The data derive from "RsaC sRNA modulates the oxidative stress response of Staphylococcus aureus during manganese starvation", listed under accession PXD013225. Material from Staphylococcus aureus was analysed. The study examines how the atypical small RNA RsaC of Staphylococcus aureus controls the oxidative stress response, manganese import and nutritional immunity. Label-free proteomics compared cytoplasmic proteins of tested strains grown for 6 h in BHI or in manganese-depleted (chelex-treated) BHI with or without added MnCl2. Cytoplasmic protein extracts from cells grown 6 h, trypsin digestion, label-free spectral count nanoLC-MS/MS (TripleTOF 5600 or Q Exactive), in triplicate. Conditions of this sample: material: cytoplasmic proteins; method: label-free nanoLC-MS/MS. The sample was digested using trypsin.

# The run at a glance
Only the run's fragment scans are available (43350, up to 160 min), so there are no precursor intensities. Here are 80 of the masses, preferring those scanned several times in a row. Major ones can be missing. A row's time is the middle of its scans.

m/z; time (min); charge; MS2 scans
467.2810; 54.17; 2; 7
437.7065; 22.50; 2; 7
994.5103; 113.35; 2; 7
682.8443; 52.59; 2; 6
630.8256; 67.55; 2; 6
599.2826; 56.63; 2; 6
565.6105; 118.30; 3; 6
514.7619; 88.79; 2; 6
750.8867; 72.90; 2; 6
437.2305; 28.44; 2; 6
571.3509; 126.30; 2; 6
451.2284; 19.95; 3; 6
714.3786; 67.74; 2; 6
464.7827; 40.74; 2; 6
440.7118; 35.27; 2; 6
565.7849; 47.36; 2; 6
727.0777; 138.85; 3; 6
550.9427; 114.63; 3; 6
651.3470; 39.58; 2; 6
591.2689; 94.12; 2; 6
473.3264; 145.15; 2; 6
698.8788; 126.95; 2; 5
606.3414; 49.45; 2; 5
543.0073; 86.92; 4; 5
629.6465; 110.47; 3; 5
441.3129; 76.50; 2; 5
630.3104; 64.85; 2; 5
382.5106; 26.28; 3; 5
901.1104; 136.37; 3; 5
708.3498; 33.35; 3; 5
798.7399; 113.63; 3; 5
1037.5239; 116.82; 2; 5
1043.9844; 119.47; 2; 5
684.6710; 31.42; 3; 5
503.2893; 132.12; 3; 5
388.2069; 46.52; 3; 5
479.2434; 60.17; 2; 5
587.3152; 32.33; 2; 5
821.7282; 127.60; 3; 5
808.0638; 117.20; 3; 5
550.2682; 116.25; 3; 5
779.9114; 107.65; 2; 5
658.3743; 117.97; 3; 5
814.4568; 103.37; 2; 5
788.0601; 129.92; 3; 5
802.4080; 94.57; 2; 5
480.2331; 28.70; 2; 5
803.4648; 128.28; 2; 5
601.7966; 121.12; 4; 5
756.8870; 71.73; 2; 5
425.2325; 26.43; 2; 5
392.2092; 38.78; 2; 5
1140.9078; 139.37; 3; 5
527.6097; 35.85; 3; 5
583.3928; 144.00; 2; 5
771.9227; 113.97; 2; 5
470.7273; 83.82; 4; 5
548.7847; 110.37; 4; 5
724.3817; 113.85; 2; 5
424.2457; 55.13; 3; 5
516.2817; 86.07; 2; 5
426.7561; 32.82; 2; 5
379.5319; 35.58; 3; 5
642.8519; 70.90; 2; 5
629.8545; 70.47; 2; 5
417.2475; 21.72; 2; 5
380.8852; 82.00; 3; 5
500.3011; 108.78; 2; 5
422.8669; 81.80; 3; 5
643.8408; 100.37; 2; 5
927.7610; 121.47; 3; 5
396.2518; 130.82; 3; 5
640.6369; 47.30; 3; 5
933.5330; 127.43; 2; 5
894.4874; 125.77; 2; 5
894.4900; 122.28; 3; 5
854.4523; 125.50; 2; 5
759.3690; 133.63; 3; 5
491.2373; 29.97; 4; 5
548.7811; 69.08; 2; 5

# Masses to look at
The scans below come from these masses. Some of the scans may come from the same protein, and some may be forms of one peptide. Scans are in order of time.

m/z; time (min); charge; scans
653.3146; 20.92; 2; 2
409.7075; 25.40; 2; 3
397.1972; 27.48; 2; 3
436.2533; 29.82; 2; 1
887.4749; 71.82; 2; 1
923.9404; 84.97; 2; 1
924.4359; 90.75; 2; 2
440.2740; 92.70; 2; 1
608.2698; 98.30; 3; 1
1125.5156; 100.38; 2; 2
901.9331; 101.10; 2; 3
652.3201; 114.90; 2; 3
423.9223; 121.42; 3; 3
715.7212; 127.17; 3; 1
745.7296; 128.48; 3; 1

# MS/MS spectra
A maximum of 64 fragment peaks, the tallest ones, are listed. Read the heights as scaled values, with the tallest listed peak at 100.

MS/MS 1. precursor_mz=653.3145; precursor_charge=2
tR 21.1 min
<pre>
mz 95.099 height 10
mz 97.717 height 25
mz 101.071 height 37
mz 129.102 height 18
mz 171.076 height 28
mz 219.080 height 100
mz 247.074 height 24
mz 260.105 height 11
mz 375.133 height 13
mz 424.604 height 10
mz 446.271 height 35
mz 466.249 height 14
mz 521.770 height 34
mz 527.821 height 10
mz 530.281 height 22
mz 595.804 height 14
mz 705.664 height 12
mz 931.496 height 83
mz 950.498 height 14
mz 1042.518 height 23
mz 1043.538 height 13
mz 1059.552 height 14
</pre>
Ions assigned: 446.271 = y4+, 931.496 = y9+, 466.249 = y9++, 1059.552 = y10+ +Q, 530.281 = y10++, 595.804 = y11++ +M, 247.074 = b2+ +DM, 375.133 = b3+ +Q, 129.102 = y1-H2O+, 1042.518 = y10-NH3+, 521.770 = y10-NH3++, 219.080 = a2+, 260.105 = internal MQ, 101.071 = immonium Q
Candidates: {"DMQGSNQVGNKK": "fairly confident"}
Protein: ATP-dependent Clp protease ATP-binding subunit ClpL (clpL, Q99R88)

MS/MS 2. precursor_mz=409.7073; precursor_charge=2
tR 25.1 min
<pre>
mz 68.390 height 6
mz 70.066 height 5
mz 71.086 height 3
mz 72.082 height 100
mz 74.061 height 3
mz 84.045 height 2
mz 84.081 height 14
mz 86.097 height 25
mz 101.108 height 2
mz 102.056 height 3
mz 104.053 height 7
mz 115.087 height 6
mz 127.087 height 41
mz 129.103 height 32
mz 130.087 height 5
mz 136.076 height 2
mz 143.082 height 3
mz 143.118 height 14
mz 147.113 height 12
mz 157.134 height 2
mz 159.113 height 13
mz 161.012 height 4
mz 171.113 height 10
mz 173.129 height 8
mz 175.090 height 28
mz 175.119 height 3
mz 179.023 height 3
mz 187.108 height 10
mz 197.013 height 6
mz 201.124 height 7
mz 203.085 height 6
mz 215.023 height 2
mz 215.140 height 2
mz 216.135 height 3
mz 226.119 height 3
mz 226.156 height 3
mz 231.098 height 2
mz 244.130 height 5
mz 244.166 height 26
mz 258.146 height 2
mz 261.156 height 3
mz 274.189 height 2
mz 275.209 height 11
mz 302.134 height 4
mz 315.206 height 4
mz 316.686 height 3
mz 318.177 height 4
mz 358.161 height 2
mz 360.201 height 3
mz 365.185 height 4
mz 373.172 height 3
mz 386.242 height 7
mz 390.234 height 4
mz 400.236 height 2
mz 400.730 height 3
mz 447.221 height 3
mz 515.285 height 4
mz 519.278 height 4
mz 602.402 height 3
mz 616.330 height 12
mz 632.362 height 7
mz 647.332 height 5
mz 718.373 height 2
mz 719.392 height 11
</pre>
Ions assigned: 147.113 = y1+ +K, 244.166 = y2+ +P, 315.206 = y3+ +A, 386.242 = y4+ +A, 515.285 = y5+ +E, 258.146 = y5++, 616.330 = y6+ +T, 203.085 = b2+ +AM, 129.103 = y1-H2O+, 130.087 = y1-NH3+, 226.156 = y2-H2O+, 365.185 = y7-H2O++, 175.090 = a2+, 302.134 = internal TEA, 373.172 = internal TEAA, 70.066 = immonium P, 74.061 = immonium T, 84.045 = immonium E-H2O, 84.081 = immonium K-NH3, 101.108 = immonium K, 102.056 = immonium E, 104.053 = immonium M
Candidates: {"AMTEAAPK": "confident"}
Protein: succinate dehydrogenase (sdhA, A0A844R4Z4)
Further peaks fit a co-eluting peptide: VSIEDKK (2+), giving 187.108 = b2+, 275.209 = y2+, 390.234 = y3+, 519.278 = y4+, 632.362 = y5+, 719.392 = y6+

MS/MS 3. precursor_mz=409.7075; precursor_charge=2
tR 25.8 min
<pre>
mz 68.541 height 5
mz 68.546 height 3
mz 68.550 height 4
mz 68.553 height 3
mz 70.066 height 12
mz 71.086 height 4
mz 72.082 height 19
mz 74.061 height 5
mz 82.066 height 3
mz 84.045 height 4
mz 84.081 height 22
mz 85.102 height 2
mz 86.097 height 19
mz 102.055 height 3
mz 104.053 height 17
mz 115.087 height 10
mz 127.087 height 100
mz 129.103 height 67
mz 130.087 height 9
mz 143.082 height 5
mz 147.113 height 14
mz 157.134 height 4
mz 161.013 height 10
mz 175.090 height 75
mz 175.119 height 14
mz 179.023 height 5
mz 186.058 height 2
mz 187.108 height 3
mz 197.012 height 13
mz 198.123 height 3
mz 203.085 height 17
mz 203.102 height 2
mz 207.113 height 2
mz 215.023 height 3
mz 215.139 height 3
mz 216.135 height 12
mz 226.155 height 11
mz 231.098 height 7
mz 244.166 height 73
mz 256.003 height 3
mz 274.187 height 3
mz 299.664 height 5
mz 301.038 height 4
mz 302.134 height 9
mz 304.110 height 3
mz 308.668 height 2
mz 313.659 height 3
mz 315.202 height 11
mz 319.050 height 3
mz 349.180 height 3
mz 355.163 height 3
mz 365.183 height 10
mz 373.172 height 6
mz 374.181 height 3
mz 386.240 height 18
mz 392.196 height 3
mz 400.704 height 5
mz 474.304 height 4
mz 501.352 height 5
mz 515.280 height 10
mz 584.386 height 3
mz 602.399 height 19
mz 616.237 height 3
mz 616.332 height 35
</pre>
The same precursor as scan 2. Shared peaks include scan 2's b2+, y1+, y2+, y3+, y4+, y5+ and y6+.
Ions assigned: 147.113 = y1+ +K, 244.166 = y2+ +P, 315.202 = y3+ +A, 386.240 = y4+ +A, 515.280 = y5+ +E, 616.332 = y6+ +T, 308.668 = y6++, 203.085 = b2+ +AM, 129.103 = y1-H2O+, 130.087 = y1-NH3+, 226.155 = y2-H2O+, 299.664 = y6-H2O++, 365.183 = y7-H2O++, 175.090 = a2+, 400.704 = p-H2O++, 115.087 = internal AA-CO, 143.082 = internal AA, 203.102 = internal TE-CO, 231.098 = internal TE, 302.134 = internal TEA, 373.172 = internal TEAA, 70.066 = immonium P, 74.061 = immonium T, 84.045 = immonium E-H2O, 84.081 = immonium K-NH3, 102.055 = immonium E, 104.053 = immonium M
Candidates: {"AMTEAAPK": "confident"}
Protein: succinate dehydrogenase (sdhA, A0A844R4Z4)

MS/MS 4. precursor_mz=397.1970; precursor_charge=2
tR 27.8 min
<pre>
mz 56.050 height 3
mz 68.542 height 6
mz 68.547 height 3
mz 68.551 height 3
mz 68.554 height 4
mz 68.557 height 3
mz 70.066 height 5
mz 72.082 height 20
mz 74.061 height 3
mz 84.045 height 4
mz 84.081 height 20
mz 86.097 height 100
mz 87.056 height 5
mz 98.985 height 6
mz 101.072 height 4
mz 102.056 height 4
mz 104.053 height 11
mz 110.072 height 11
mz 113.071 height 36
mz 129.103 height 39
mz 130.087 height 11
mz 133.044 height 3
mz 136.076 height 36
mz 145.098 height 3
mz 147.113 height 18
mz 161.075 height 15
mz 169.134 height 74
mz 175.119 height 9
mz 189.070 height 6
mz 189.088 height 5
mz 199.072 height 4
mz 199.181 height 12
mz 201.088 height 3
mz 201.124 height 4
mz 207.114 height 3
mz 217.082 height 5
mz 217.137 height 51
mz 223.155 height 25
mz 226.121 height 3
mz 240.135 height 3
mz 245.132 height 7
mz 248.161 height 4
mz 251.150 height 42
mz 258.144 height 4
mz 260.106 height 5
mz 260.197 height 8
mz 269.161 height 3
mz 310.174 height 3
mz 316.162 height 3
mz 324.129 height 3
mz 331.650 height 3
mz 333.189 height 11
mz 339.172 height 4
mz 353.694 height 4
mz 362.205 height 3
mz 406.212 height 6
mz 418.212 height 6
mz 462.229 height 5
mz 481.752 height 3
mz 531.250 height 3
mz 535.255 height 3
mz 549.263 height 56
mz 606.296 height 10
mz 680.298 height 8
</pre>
Ions assigned: 175.119 = y1+ +R, 333.189 = y3+ +SA, 462.229 = y4+ +E, 549.263 = y5+ +S, 680.298 = y6+ +M, 245.132 = b2+ +LM, 316.162 = y3-NH3+, 531.250 = y5-H2O+, 331.650 = y6-H2O++, 217.137 = a2+, 84.045 = immonium E-H2O, 86.097 = immonium L/I, 102.056 = immonium E, 104.053 = immonium M
Candidates: {"LMSESAR": "confident"}
Protein: succinate dehydrogenase (sdhA, A0A844R4Z4)
Further peaks fit a co-eluting peptide: GMAEMQK (2+), giving 147.113 = y1+, 189.070 = b2+, 260.106 = b3+, 406.212 = y3+, 535.255 = y4+, 606.296 = y5+

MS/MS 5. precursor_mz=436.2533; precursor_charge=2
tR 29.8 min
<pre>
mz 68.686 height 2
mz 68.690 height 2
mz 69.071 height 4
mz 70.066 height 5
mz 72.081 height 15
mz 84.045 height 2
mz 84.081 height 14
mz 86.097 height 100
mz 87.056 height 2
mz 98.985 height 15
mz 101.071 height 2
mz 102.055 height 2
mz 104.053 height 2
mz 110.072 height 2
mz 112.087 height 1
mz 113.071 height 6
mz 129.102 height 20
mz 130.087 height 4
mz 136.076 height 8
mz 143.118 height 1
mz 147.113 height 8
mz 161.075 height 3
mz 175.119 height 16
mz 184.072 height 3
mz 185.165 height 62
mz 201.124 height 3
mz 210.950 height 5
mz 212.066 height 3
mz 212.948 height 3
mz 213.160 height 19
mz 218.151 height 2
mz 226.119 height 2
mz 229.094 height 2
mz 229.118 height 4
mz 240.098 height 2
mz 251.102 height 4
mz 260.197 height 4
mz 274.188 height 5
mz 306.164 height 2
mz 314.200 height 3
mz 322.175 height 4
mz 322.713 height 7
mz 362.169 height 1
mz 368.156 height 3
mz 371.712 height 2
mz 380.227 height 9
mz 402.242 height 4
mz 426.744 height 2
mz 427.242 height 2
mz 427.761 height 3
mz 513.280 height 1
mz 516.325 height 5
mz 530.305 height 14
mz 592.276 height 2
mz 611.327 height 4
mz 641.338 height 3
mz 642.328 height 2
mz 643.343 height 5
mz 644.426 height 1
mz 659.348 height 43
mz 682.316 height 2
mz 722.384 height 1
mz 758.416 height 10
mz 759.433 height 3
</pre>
Ions assigned: 175.119 = y1+ +R, 274.188 = y2+ +V, 402.242 = y3+ +Q, 530.305 = y4+ +Q, 659.348 = y5+ +E, 758.416 = y6+ +V, 213.160 = b2+ +IV, 513.280 = y4-NH3+, 641.338 = y5-H2O+, 185.165 = a2+, 201.124 = internal VE-CO, 229.118 = internal VE, 72.081 = immonium V, 84.045 = immonium E-H2O, 86.097 = immonium L/I, 101.071 = immonium Q, 102.055 = immonium E, 112.087 = immonium R-NH3
Candidates: {"IVEQQVR": "confident"}
Protein: ATP-dependent Clp protease ATP-binding subunit ClpL (clpL, Q99R88)

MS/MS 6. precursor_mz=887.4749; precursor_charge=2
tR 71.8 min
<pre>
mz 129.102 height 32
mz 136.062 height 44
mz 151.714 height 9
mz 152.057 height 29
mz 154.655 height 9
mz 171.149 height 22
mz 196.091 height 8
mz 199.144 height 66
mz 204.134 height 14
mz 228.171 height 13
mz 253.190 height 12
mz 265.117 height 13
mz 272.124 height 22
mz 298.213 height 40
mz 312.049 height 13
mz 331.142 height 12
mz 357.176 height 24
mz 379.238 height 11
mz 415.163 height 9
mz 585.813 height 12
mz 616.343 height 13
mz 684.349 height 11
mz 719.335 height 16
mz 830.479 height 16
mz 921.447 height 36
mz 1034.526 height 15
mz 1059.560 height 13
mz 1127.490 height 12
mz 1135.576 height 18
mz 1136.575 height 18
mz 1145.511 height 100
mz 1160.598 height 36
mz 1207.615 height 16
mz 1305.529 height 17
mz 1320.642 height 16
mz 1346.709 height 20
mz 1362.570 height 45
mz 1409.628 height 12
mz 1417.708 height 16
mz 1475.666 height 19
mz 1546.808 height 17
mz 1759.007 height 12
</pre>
Ions assigned: 616.343 = y5+, 830.479 = y7+ +TL, 1059.560 = y9+ +ND, 1160.598 = y10+ +T, 1346.709 = y12+ +SV, 1417.708 = y13+ +A, 1546.808 = y14+ +E, 228.171 = b2+ +VK, 129.102 = y1-H2O+
Candidates: {"VKEASVTNDTLNNQIK": "fairly confident"}
Protein: D-aminoacyl-tRNA deacylase (dtd, P0A028)
Further peaks fit a co-eluting peptide: VVVLGC[+57.0215]PAEEGGENGSAK (2+), giving 199.144 = b2+, 298.213 = b3+, 719.335 = y8+, 1145.511 = y12+, 1362.570 = y14+

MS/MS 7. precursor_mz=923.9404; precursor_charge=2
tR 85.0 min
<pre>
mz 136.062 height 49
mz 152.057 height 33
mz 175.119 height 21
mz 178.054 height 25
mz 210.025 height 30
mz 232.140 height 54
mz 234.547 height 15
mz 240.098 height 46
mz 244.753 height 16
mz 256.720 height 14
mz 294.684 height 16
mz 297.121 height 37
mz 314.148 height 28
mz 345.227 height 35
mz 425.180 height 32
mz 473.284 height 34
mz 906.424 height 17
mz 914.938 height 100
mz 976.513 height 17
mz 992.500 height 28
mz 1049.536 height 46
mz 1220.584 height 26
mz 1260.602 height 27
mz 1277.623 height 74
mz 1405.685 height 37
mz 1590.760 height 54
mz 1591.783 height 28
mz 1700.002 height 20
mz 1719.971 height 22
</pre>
Ions assigned: 175.119 = y1+ +R, 232.140 = y2+ +G, 345.227 = y3+ +I, 473.284 = y4+ +Q, 992.500 = y8+, 1049.536 = y9+ +G, 1220.584 = y11+ +GN, 1277.623 = y12+ +G, 1405.685 = y13+ +Q, 1590.760 = y15+ +GQ, 314.148 = b3+ +QQG, 1260.602 = y12-NH3+, 240.098 = b2-NH3+, 297.121 = b3-NH3+, 425.180 = b4-NH3+, 914.938 = p-H2O++
Candidates: {"QQGQQGGNGNYLEQIGR": "confident"}
Protein: ATP-dependent Clp protease ATP-binding subunit ClpL (clpL, Q99R88)

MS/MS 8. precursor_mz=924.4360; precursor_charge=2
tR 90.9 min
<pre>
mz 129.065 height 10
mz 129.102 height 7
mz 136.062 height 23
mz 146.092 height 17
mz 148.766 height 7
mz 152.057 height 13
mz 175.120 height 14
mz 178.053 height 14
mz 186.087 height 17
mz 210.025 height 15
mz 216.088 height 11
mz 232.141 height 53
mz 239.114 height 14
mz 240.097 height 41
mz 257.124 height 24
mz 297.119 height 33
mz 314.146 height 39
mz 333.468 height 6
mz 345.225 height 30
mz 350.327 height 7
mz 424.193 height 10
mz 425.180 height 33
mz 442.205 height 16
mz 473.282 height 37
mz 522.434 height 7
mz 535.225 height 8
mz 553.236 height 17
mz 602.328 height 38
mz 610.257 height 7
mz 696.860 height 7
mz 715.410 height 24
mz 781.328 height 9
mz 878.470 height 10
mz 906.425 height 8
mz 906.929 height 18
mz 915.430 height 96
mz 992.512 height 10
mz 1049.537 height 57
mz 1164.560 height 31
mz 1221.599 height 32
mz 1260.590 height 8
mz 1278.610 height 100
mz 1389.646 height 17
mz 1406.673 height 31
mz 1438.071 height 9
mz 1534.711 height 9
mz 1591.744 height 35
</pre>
Relative to scan 7, the neutral mass is about 0.99 Da heavier. The peaks in common include scan 7's b3+, y1+, y2+, y3+, y4+, y8+ and y9+. Moved by the same mass: that scan's y11+ to 1221.599, y12+ to 1278.610, y13+ to 1406.673, y15+ to 1591.744.
Ions assigned: 175.120 = y1+ +R, 232.141 = y2+ +G, 345.225 = y3+ +I, 473.282 = y4+ +Q, 602.328 = y5+ +E, 715.410 = y6+ +L, 878.470 = y7+ +Y, 992.512 = y8+ +N, 1049.537 = y9+ +G, 1164.560 = y10+ +N[+0.9840], 1221.599 = y11+ +G, 1278.610 = y12+ +G, 1406.673 = y13+ +Q, 1534.711 = y14+ +Q, 1591.744 = y15+ +G, 257.124 = b2+ +QQ, 314.146 = b3+ +G, 442.205 = b4+ +Q, 1260.590 = y12-H2O+, 1389.646 = y13-NH3+, 239.114 = b2-H2O+, 240.097 = b2-NH3+, 297.119 = b3-NH3+, 424.193 = b4-H2O+, 425.180 = b4-NH3+, 553.236 = b5-NH3+, 610.257 = b6-NH3+, 781.328 = b8-H2O+, 915.430 = p-H2O++, 186.087 = internal QG
Candidates: {"QQGQQGGN[+0.9840]GNYLEQIGR": "confident"}
Protein: ATP-dependent Clp protease ATP-binding subunit ClpL (clpL, Q99R88)

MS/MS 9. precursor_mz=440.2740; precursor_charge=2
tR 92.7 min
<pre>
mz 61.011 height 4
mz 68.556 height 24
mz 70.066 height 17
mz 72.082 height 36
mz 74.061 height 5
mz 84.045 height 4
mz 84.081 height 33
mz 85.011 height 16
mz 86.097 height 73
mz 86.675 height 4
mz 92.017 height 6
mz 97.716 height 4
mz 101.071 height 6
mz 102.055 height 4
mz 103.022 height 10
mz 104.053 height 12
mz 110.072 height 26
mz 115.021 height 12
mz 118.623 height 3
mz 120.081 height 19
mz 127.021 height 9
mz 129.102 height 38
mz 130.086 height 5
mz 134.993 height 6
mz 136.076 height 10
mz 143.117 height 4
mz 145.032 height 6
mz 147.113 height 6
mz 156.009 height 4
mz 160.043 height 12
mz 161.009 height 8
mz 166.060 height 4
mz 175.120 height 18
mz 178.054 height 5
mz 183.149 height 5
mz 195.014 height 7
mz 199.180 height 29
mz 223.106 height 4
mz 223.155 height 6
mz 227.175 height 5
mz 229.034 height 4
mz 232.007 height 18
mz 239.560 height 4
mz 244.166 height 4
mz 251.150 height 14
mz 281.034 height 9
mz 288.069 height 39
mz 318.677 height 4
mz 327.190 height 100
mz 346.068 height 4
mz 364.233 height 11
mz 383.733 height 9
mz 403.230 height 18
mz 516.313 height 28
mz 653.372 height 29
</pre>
Ions assigned: 175.120 = y1+ +R, 403.230 = y3+ +LD, 516.313 = y4+ +L, 653.372 = y5+ +H, 327.190 = y5++, 383.733 = y6++ +I, 227.175 = b2+ +II, 364.233 = b3+ +H, 318.677 = y5-NH3++, 199.180 = a2+, 223.155 = internal IH-CO, 251.150 = internal IH, 86.097 = immonium L/I, 110.072 = immonium H
Candidates: {"IIHLLDR": "confident"}
Protein: succinate dehydrogenase (sdhA, A0A844R4Z4)

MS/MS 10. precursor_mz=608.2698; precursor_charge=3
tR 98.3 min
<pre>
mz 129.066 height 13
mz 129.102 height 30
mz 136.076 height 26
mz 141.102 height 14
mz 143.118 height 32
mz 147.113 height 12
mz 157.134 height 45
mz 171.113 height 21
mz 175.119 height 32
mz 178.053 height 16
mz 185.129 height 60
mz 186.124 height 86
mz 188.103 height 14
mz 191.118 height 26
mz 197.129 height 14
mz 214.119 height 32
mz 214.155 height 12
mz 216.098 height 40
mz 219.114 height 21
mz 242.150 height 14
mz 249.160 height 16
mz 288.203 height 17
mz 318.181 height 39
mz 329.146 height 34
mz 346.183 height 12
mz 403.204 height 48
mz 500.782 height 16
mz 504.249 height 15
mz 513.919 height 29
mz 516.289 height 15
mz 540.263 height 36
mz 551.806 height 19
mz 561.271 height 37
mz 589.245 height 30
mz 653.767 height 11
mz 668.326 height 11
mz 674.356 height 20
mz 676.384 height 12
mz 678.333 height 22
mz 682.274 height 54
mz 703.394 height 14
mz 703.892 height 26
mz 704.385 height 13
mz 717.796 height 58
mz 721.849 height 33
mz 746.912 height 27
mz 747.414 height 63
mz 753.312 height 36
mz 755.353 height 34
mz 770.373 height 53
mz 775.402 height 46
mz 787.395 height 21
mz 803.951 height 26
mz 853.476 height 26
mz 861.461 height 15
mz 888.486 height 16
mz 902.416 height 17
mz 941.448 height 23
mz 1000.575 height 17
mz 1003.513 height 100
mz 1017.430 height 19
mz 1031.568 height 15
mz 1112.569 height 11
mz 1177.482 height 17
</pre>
Ions assigned: 175.119 = y1+ +R, 346.183 = y3+ +GN, 403.204 = y4+ +G, 540.263 = y5+ +H, 668.326 = y6+ +Q, 755.353 = y7+ +S, 902.416 = y8+ +F, 1017.430 = y9+ +D, 1177.482 = y10+ +C[+57.0215], 589.245 = y10++, 653.767 = y11++ +E, 682.274 = y12++ +G, 717.796 = y13++ +A, 753.312 = y14++ +A, 171.113 = b2+ +GL, 318.181 = b3+ +F, 143.118 = a2+
Candidates: {"GLFAAGEC[+57.0215]DFSQHGGNR": "confident"}
Protein: succinate dehydrogenase (sdhA, A0A844R4Z4)
Further peaks fit a co-eluting peptide: NVDITLGPEMK (2+), giving 147.113 = y1+, 214.119 = b2+, 329.146 = b3+, 504.249 = y4+, 561.271 = y5+, 674.356 = y6+, 775.402 = y7+, 888.486 = y8+, 1003.513 = y9+

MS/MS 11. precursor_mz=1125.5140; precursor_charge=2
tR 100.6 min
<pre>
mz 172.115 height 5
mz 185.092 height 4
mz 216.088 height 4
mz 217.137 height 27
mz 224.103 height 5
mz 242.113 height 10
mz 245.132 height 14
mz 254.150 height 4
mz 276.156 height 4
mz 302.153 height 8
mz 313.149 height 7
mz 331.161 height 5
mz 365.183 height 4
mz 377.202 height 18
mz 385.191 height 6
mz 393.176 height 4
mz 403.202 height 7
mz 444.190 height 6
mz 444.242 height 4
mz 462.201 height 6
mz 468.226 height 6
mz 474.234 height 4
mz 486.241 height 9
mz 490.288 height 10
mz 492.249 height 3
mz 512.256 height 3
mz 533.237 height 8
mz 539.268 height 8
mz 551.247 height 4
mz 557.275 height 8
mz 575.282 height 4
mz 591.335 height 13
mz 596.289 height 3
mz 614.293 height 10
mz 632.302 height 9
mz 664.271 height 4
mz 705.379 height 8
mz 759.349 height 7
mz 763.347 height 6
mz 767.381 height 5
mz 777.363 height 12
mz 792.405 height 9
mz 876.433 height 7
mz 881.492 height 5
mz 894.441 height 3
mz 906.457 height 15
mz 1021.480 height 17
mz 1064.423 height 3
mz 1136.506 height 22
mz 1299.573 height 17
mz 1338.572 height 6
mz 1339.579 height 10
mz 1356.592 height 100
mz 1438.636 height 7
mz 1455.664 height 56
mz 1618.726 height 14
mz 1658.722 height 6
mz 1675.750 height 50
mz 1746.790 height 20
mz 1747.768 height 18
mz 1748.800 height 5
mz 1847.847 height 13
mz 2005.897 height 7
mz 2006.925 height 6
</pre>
Ions assigned: 276.156 = y2+ +EK, 377.202 = y3+ +T, 490.288 = y4+ +L, 591.335 = y5+ +T, 705.379 = y6+ +N, 792.405 = y7+ +S, 906.457 = y8+ +N, 1021.480 = y9+ +D, 1136.506 = y10+ +D, 1299.573 = y11+ +Y, 1356.592 = y12+ +G, 1455.664 = y13+ +V, 1618.726 = y14+ +Y, 1675.750 = y15+ +G, 1746.790 = y16+ +A, 1847.847 = y17+ +T, 2005.897 = y19+ +GT, 245.132 = b2+ +MI, 302.153 = b3+ +G, 403.202 = b4+ +T, 575.282 = b6+ +TA, 632.302 = b7+ +G, 894.441 = b9+ +YV, 1338.572 = y12-H2O+, 1339.579 = y12-NH3+, 1438.636 = y13-NH3+, 1658.722 = y15-NH3+, 385.191 = b4-H2O+, 486.241 = b5-H2O+, 557.275 = b6-H2O+, 614.293 = b7-H2O+, 777.363 = b8-H2O+, 876.433 = b9-H2O+, 217.137 = a2+, 331.161 = internal GTTA, 393.176 = internal TAGY
Candidates: {"MIGTTAGYVGYDDNSNTLTEK": "confident"}
Protein: ATP-dependent Clp protease ATP-binding subunit ClpL (clpL, Q99R88)

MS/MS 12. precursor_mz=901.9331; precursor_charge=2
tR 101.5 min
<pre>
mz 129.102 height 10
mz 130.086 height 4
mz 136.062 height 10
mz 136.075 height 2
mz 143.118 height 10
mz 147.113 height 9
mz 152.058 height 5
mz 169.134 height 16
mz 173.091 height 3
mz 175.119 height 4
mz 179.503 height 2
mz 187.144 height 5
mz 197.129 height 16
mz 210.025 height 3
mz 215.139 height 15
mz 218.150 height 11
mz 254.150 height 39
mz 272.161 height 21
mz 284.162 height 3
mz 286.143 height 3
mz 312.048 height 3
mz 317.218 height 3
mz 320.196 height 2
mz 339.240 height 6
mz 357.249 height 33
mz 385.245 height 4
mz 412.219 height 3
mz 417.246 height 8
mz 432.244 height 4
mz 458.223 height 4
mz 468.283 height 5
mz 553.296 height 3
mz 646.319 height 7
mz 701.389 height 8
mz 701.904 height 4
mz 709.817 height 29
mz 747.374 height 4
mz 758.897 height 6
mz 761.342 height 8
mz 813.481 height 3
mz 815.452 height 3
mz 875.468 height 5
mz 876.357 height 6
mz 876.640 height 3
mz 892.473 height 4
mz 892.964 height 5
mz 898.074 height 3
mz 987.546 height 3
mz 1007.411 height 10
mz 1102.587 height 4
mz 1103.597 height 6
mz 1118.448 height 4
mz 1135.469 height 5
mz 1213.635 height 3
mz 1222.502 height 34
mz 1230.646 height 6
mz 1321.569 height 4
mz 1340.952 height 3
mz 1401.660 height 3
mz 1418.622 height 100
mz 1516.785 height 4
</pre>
Ions assigned: 175.119 = y1+ +R, 417.246 = y3+ +IE, 646.319 = y5+ +ND, 761.342 = y6+ +D, 1007.411 = y8+ +MD, 1135.469 = y9+ +Q, 1222.502 = y10+ +S, 1321.569 = y11+ +V, 1418.622 = y12+ +P, 709.817 = y12++, 215.139 = b2+ +LT, 272.161 = b3+ +G, 385.245 = b4+ +I, 1118.448 = y9-NH3+, 197.129 = b2-H2O+, 254.150 = b3-H2O+, 187.144 = a2+, 357.249 = a4+, 284.162 = internal PVS, 412.219 = internal PVSQ
Candidates: {"LTGIPVSQMDDNDIER": "confident"}
Protein: ATP-dependent Clp protease ATP-binding subunit ClpL (clpL, Q99R88)
Further peaks fit a co-eluting peptide: ATIDGLQNLKNAEDVAK (2+), giving 147.113 = y1+, 173.091 = b2+, 218.150 = y2+, 317.218 = y3+, 432.244 = y4+, 458.223 = b5+, 987.546 = y9+

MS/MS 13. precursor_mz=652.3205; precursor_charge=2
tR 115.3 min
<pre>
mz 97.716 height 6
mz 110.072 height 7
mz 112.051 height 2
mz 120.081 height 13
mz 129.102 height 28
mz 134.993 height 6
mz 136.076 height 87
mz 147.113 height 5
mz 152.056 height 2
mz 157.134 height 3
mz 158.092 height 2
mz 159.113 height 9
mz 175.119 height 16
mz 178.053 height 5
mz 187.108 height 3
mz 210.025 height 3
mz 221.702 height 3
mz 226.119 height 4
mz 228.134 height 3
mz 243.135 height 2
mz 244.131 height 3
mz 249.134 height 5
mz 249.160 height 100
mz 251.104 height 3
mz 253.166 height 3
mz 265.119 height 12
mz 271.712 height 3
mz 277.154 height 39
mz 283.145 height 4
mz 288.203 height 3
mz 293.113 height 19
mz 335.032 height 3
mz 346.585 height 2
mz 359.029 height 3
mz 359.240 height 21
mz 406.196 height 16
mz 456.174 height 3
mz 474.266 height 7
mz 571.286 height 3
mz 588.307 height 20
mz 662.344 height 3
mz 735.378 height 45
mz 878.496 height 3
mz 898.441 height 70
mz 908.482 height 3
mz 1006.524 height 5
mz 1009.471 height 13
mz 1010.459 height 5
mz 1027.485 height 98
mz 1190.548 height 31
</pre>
Ions assigned: 175.119 = y1+ +R, 288.203 = y2+ +L, 359.240 = y3+ +A, 474.266 = y4+ +D, 588.307 = y5+ +N, 735.378 = y6+ +F, 898.441 = y7+ +Y, 1027.485 = y8+ +E, 1190.548 = y9+ +Y, 277.154 = b2+ +IY, 406.196 = b3+ +E, 158.092 = y1-NH3+, 571.286 = y5-NH3+, 1009.471 = y8-H2O+, 1010.459 = y8-NH3+, 249.160 = a2+, 265.119 = internal YE-CO, 293.113 = internal YE, 456.174 = internal YEY, 120.081 = immonium F, 136.076 = immonium Y
Candidates: {"IYEYFNDALR": "confident"}
Protein: D-aminoacyl-tRNA deacylase (dtd, P0A028)

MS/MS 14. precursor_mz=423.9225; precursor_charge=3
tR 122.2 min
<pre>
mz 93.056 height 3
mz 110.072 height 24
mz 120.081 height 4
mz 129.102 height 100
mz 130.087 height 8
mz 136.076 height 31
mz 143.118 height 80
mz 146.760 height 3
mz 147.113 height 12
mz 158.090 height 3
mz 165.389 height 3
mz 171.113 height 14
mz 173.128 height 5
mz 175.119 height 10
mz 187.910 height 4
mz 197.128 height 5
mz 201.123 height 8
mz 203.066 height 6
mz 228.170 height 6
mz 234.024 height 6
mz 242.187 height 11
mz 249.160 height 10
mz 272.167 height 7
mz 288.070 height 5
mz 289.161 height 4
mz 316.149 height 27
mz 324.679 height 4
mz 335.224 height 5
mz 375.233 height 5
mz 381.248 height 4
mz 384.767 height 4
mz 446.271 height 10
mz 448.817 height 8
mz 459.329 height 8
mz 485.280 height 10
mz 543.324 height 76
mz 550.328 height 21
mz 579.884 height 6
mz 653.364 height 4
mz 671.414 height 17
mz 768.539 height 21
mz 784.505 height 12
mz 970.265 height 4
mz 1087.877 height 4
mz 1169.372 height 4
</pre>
Ions assigned: 175.119 = y1+ +R, 375.233 = y3+ +LS, 446.271 = y4+ +A, 543.324 = y5+ +P, 272.167 = y5++, 671.414 = y6+ +K, 784.505 = y7+ +L, 550.328 = y10++ +SDI, 171.113 = b2+ +GL, 158.090 = y1-NH3+, 143.118 = a2+, 173.128 = internal LS-CO, 201.123 = internal LS, 203.066 = internal SD, 242.187 = internal LK, 316.149 = internal LSD
Candidates: {"GLSDILKPALSR": "confident"}
Protein: ATP-dependent Clp protease ATP-binding subunit ClpL (clpL, Q99R88)

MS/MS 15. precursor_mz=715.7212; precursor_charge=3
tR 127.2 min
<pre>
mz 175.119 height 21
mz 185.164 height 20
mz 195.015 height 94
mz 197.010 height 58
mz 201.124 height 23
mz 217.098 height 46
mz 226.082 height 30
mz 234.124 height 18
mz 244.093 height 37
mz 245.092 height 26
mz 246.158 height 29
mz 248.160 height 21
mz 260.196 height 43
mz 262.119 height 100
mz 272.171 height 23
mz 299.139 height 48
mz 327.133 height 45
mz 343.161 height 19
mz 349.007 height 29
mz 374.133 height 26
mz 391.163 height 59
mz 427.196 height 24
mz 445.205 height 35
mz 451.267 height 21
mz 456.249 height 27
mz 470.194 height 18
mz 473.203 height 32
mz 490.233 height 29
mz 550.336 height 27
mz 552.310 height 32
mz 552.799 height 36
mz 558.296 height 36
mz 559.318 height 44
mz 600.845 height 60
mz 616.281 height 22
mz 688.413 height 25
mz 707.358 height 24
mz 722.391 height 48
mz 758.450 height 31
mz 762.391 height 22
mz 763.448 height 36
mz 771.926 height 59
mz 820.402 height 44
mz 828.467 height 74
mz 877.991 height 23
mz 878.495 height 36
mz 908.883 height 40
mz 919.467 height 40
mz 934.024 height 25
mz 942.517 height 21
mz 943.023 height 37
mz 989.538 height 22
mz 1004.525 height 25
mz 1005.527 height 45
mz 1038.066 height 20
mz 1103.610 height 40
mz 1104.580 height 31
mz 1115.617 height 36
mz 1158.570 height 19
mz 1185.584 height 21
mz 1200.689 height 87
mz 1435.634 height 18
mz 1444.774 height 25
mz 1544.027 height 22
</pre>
Ions assigned: 260.196 = y2+ +LK, 552.310 = y10++, 1200.689 = y11+ +P, 600.845 = y11++, 722.391 = y13++ +NE, 771.926 = y14++ +V, 828.467 = y15++ +L, 877.991 = y16++ +V, 942.517 = y17++ +E, 262.119 = b2+ +FN, 391.163 = b3+ +E, 490.233 = b4+ +V, 934.024 = y17-NH3++, 245.092 = b2-NH3+, 374.133 = b3-NH3+, 473.203 = b4-NH3+, 234.124 = a2+, 343.161 = internal NEV, 456.249 = internal NEVL, 878.495 = y16++ isotope, 943.023 = y17++ isotope
Candidates: {"FNEVLVNEPSAKDTVEILK": "fairly confident"}
Protein: ATP-dependent Clp protease ATP-binding subunit ClpL (clpL, Q99R88)

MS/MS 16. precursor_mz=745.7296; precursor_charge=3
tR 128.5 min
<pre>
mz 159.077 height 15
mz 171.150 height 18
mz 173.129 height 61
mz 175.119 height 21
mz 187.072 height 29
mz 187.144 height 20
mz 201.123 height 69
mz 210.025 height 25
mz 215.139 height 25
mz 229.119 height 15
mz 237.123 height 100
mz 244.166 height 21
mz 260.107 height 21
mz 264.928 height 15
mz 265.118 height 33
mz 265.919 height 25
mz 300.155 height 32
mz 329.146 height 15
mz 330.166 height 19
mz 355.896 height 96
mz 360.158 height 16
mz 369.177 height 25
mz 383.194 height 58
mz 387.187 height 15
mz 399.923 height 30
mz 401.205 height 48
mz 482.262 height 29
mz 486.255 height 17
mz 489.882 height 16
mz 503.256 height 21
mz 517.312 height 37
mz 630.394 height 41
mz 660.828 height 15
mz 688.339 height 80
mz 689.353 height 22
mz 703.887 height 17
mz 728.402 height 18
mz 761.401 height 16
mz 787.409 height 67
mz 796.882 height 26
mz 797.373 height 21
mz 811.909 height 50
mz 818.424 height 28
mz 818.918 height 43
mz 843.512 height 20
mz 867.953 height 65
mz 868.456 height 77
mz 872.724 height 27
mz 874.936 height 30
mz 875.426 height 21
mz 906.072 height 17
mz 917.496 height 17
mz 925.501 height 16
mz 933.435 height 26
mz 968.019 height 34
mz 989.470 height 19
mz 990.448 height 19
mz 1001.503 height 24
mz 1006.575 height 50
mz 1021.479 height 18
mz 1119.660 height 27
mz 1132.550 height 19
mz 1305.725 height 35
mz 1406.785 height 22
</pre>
Ions assigned: 517.312 = y4+, 630.394 = y5+ +I, 843.512 = y7+ +NV, 1006.575 = y8+ +Y, 1119.660 = y9+ +L, 1305.725 = y11+ +GE, 1406.785 = y12+ +T, 703.887 = y12++, 761.401 = y13++ +D, 818.424 = y14++ +N, 867.953 = y15++ +V, 917.496 = y16++ +V, 968.019 = y17++ +T, 187.072 = b2+ +AD, 300.155 = b3+ +I, 401.205 = b4+ +T, 383.194 = b4-H2O+, 482.262 = b5-H2O+, 159.077 = a2+, 329.146 = internal VND, 330.166 = internal DIT, 818.918 = y14++ isotope, 868.456 = y15++ isotope
Candidates: {"ADITVVNDTGELYNVINQKK selected as M+1": "fairly confident"}
Protein: UPF0355 protein SAV0387 (SAV0387, Q99WJ2)

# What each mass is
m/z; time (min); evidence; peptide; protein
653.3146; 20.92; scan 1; DMQGSNQVGNKK; clpL
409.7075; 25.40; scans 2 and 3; AMTEAAPK; sdhA
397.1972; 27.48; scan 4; LMSESAR; sdhA
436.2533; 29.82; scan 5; IVEQQVR; clpL
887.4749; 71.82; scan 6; VKEASVTNDTLNNQIK; dtd
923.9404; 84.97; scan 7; QQGQQGGNGNYLEQIGR; clpL
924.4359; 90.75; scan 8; QQGQQGGN[+0.9840]GNYLEQIGR; clpL
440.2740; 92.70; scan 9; IIHLLDR; sdhA
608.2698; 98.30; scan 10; GLFAAGEC[+57.0215]DFSQHGGNR; sdhA
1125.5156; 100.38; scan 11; MIGTTAGYVGYDDNSNTLTEK; clpL
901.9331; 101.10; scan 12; LTGIPVSQMDDNDIER; clpL
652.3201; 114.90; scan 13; IYEYFNDALR; dtd
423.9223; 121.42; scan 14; GLSDILKPALSR; clpL
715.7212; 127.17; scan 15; FNEVLVNEPSAKDTVEILK; clpL
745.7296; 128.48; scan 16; ADITVVNDTGELYNVINQKK selected as M+1; SAV0387

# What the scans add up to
- Scans 1, 5, 7, 8, 11, 12, 14 and 15: 7 peptides of ATP-dependent Clp protease ATP-binding subunit ClpL (clpL, Q99R88). These scans cover residues 20-31, 70-86, 216-227, 255-273, 395-410, 498-518 and 665-671 of its 701 residues.
- Scans 2, 3, 4, 9 and 10: 4 peptides of succinate dehydrogenase (sdhA, A0A844R4Z4). These scans cover residues 98-112, 262-268 and 384-400 of its 602 residues.
- Scans 6 and 13: 2 peptides of D-aminoacyl-tRNA deacylase (dtd, P0A028). These scans cover residues 8-23 and 104-113 of its 150 residues.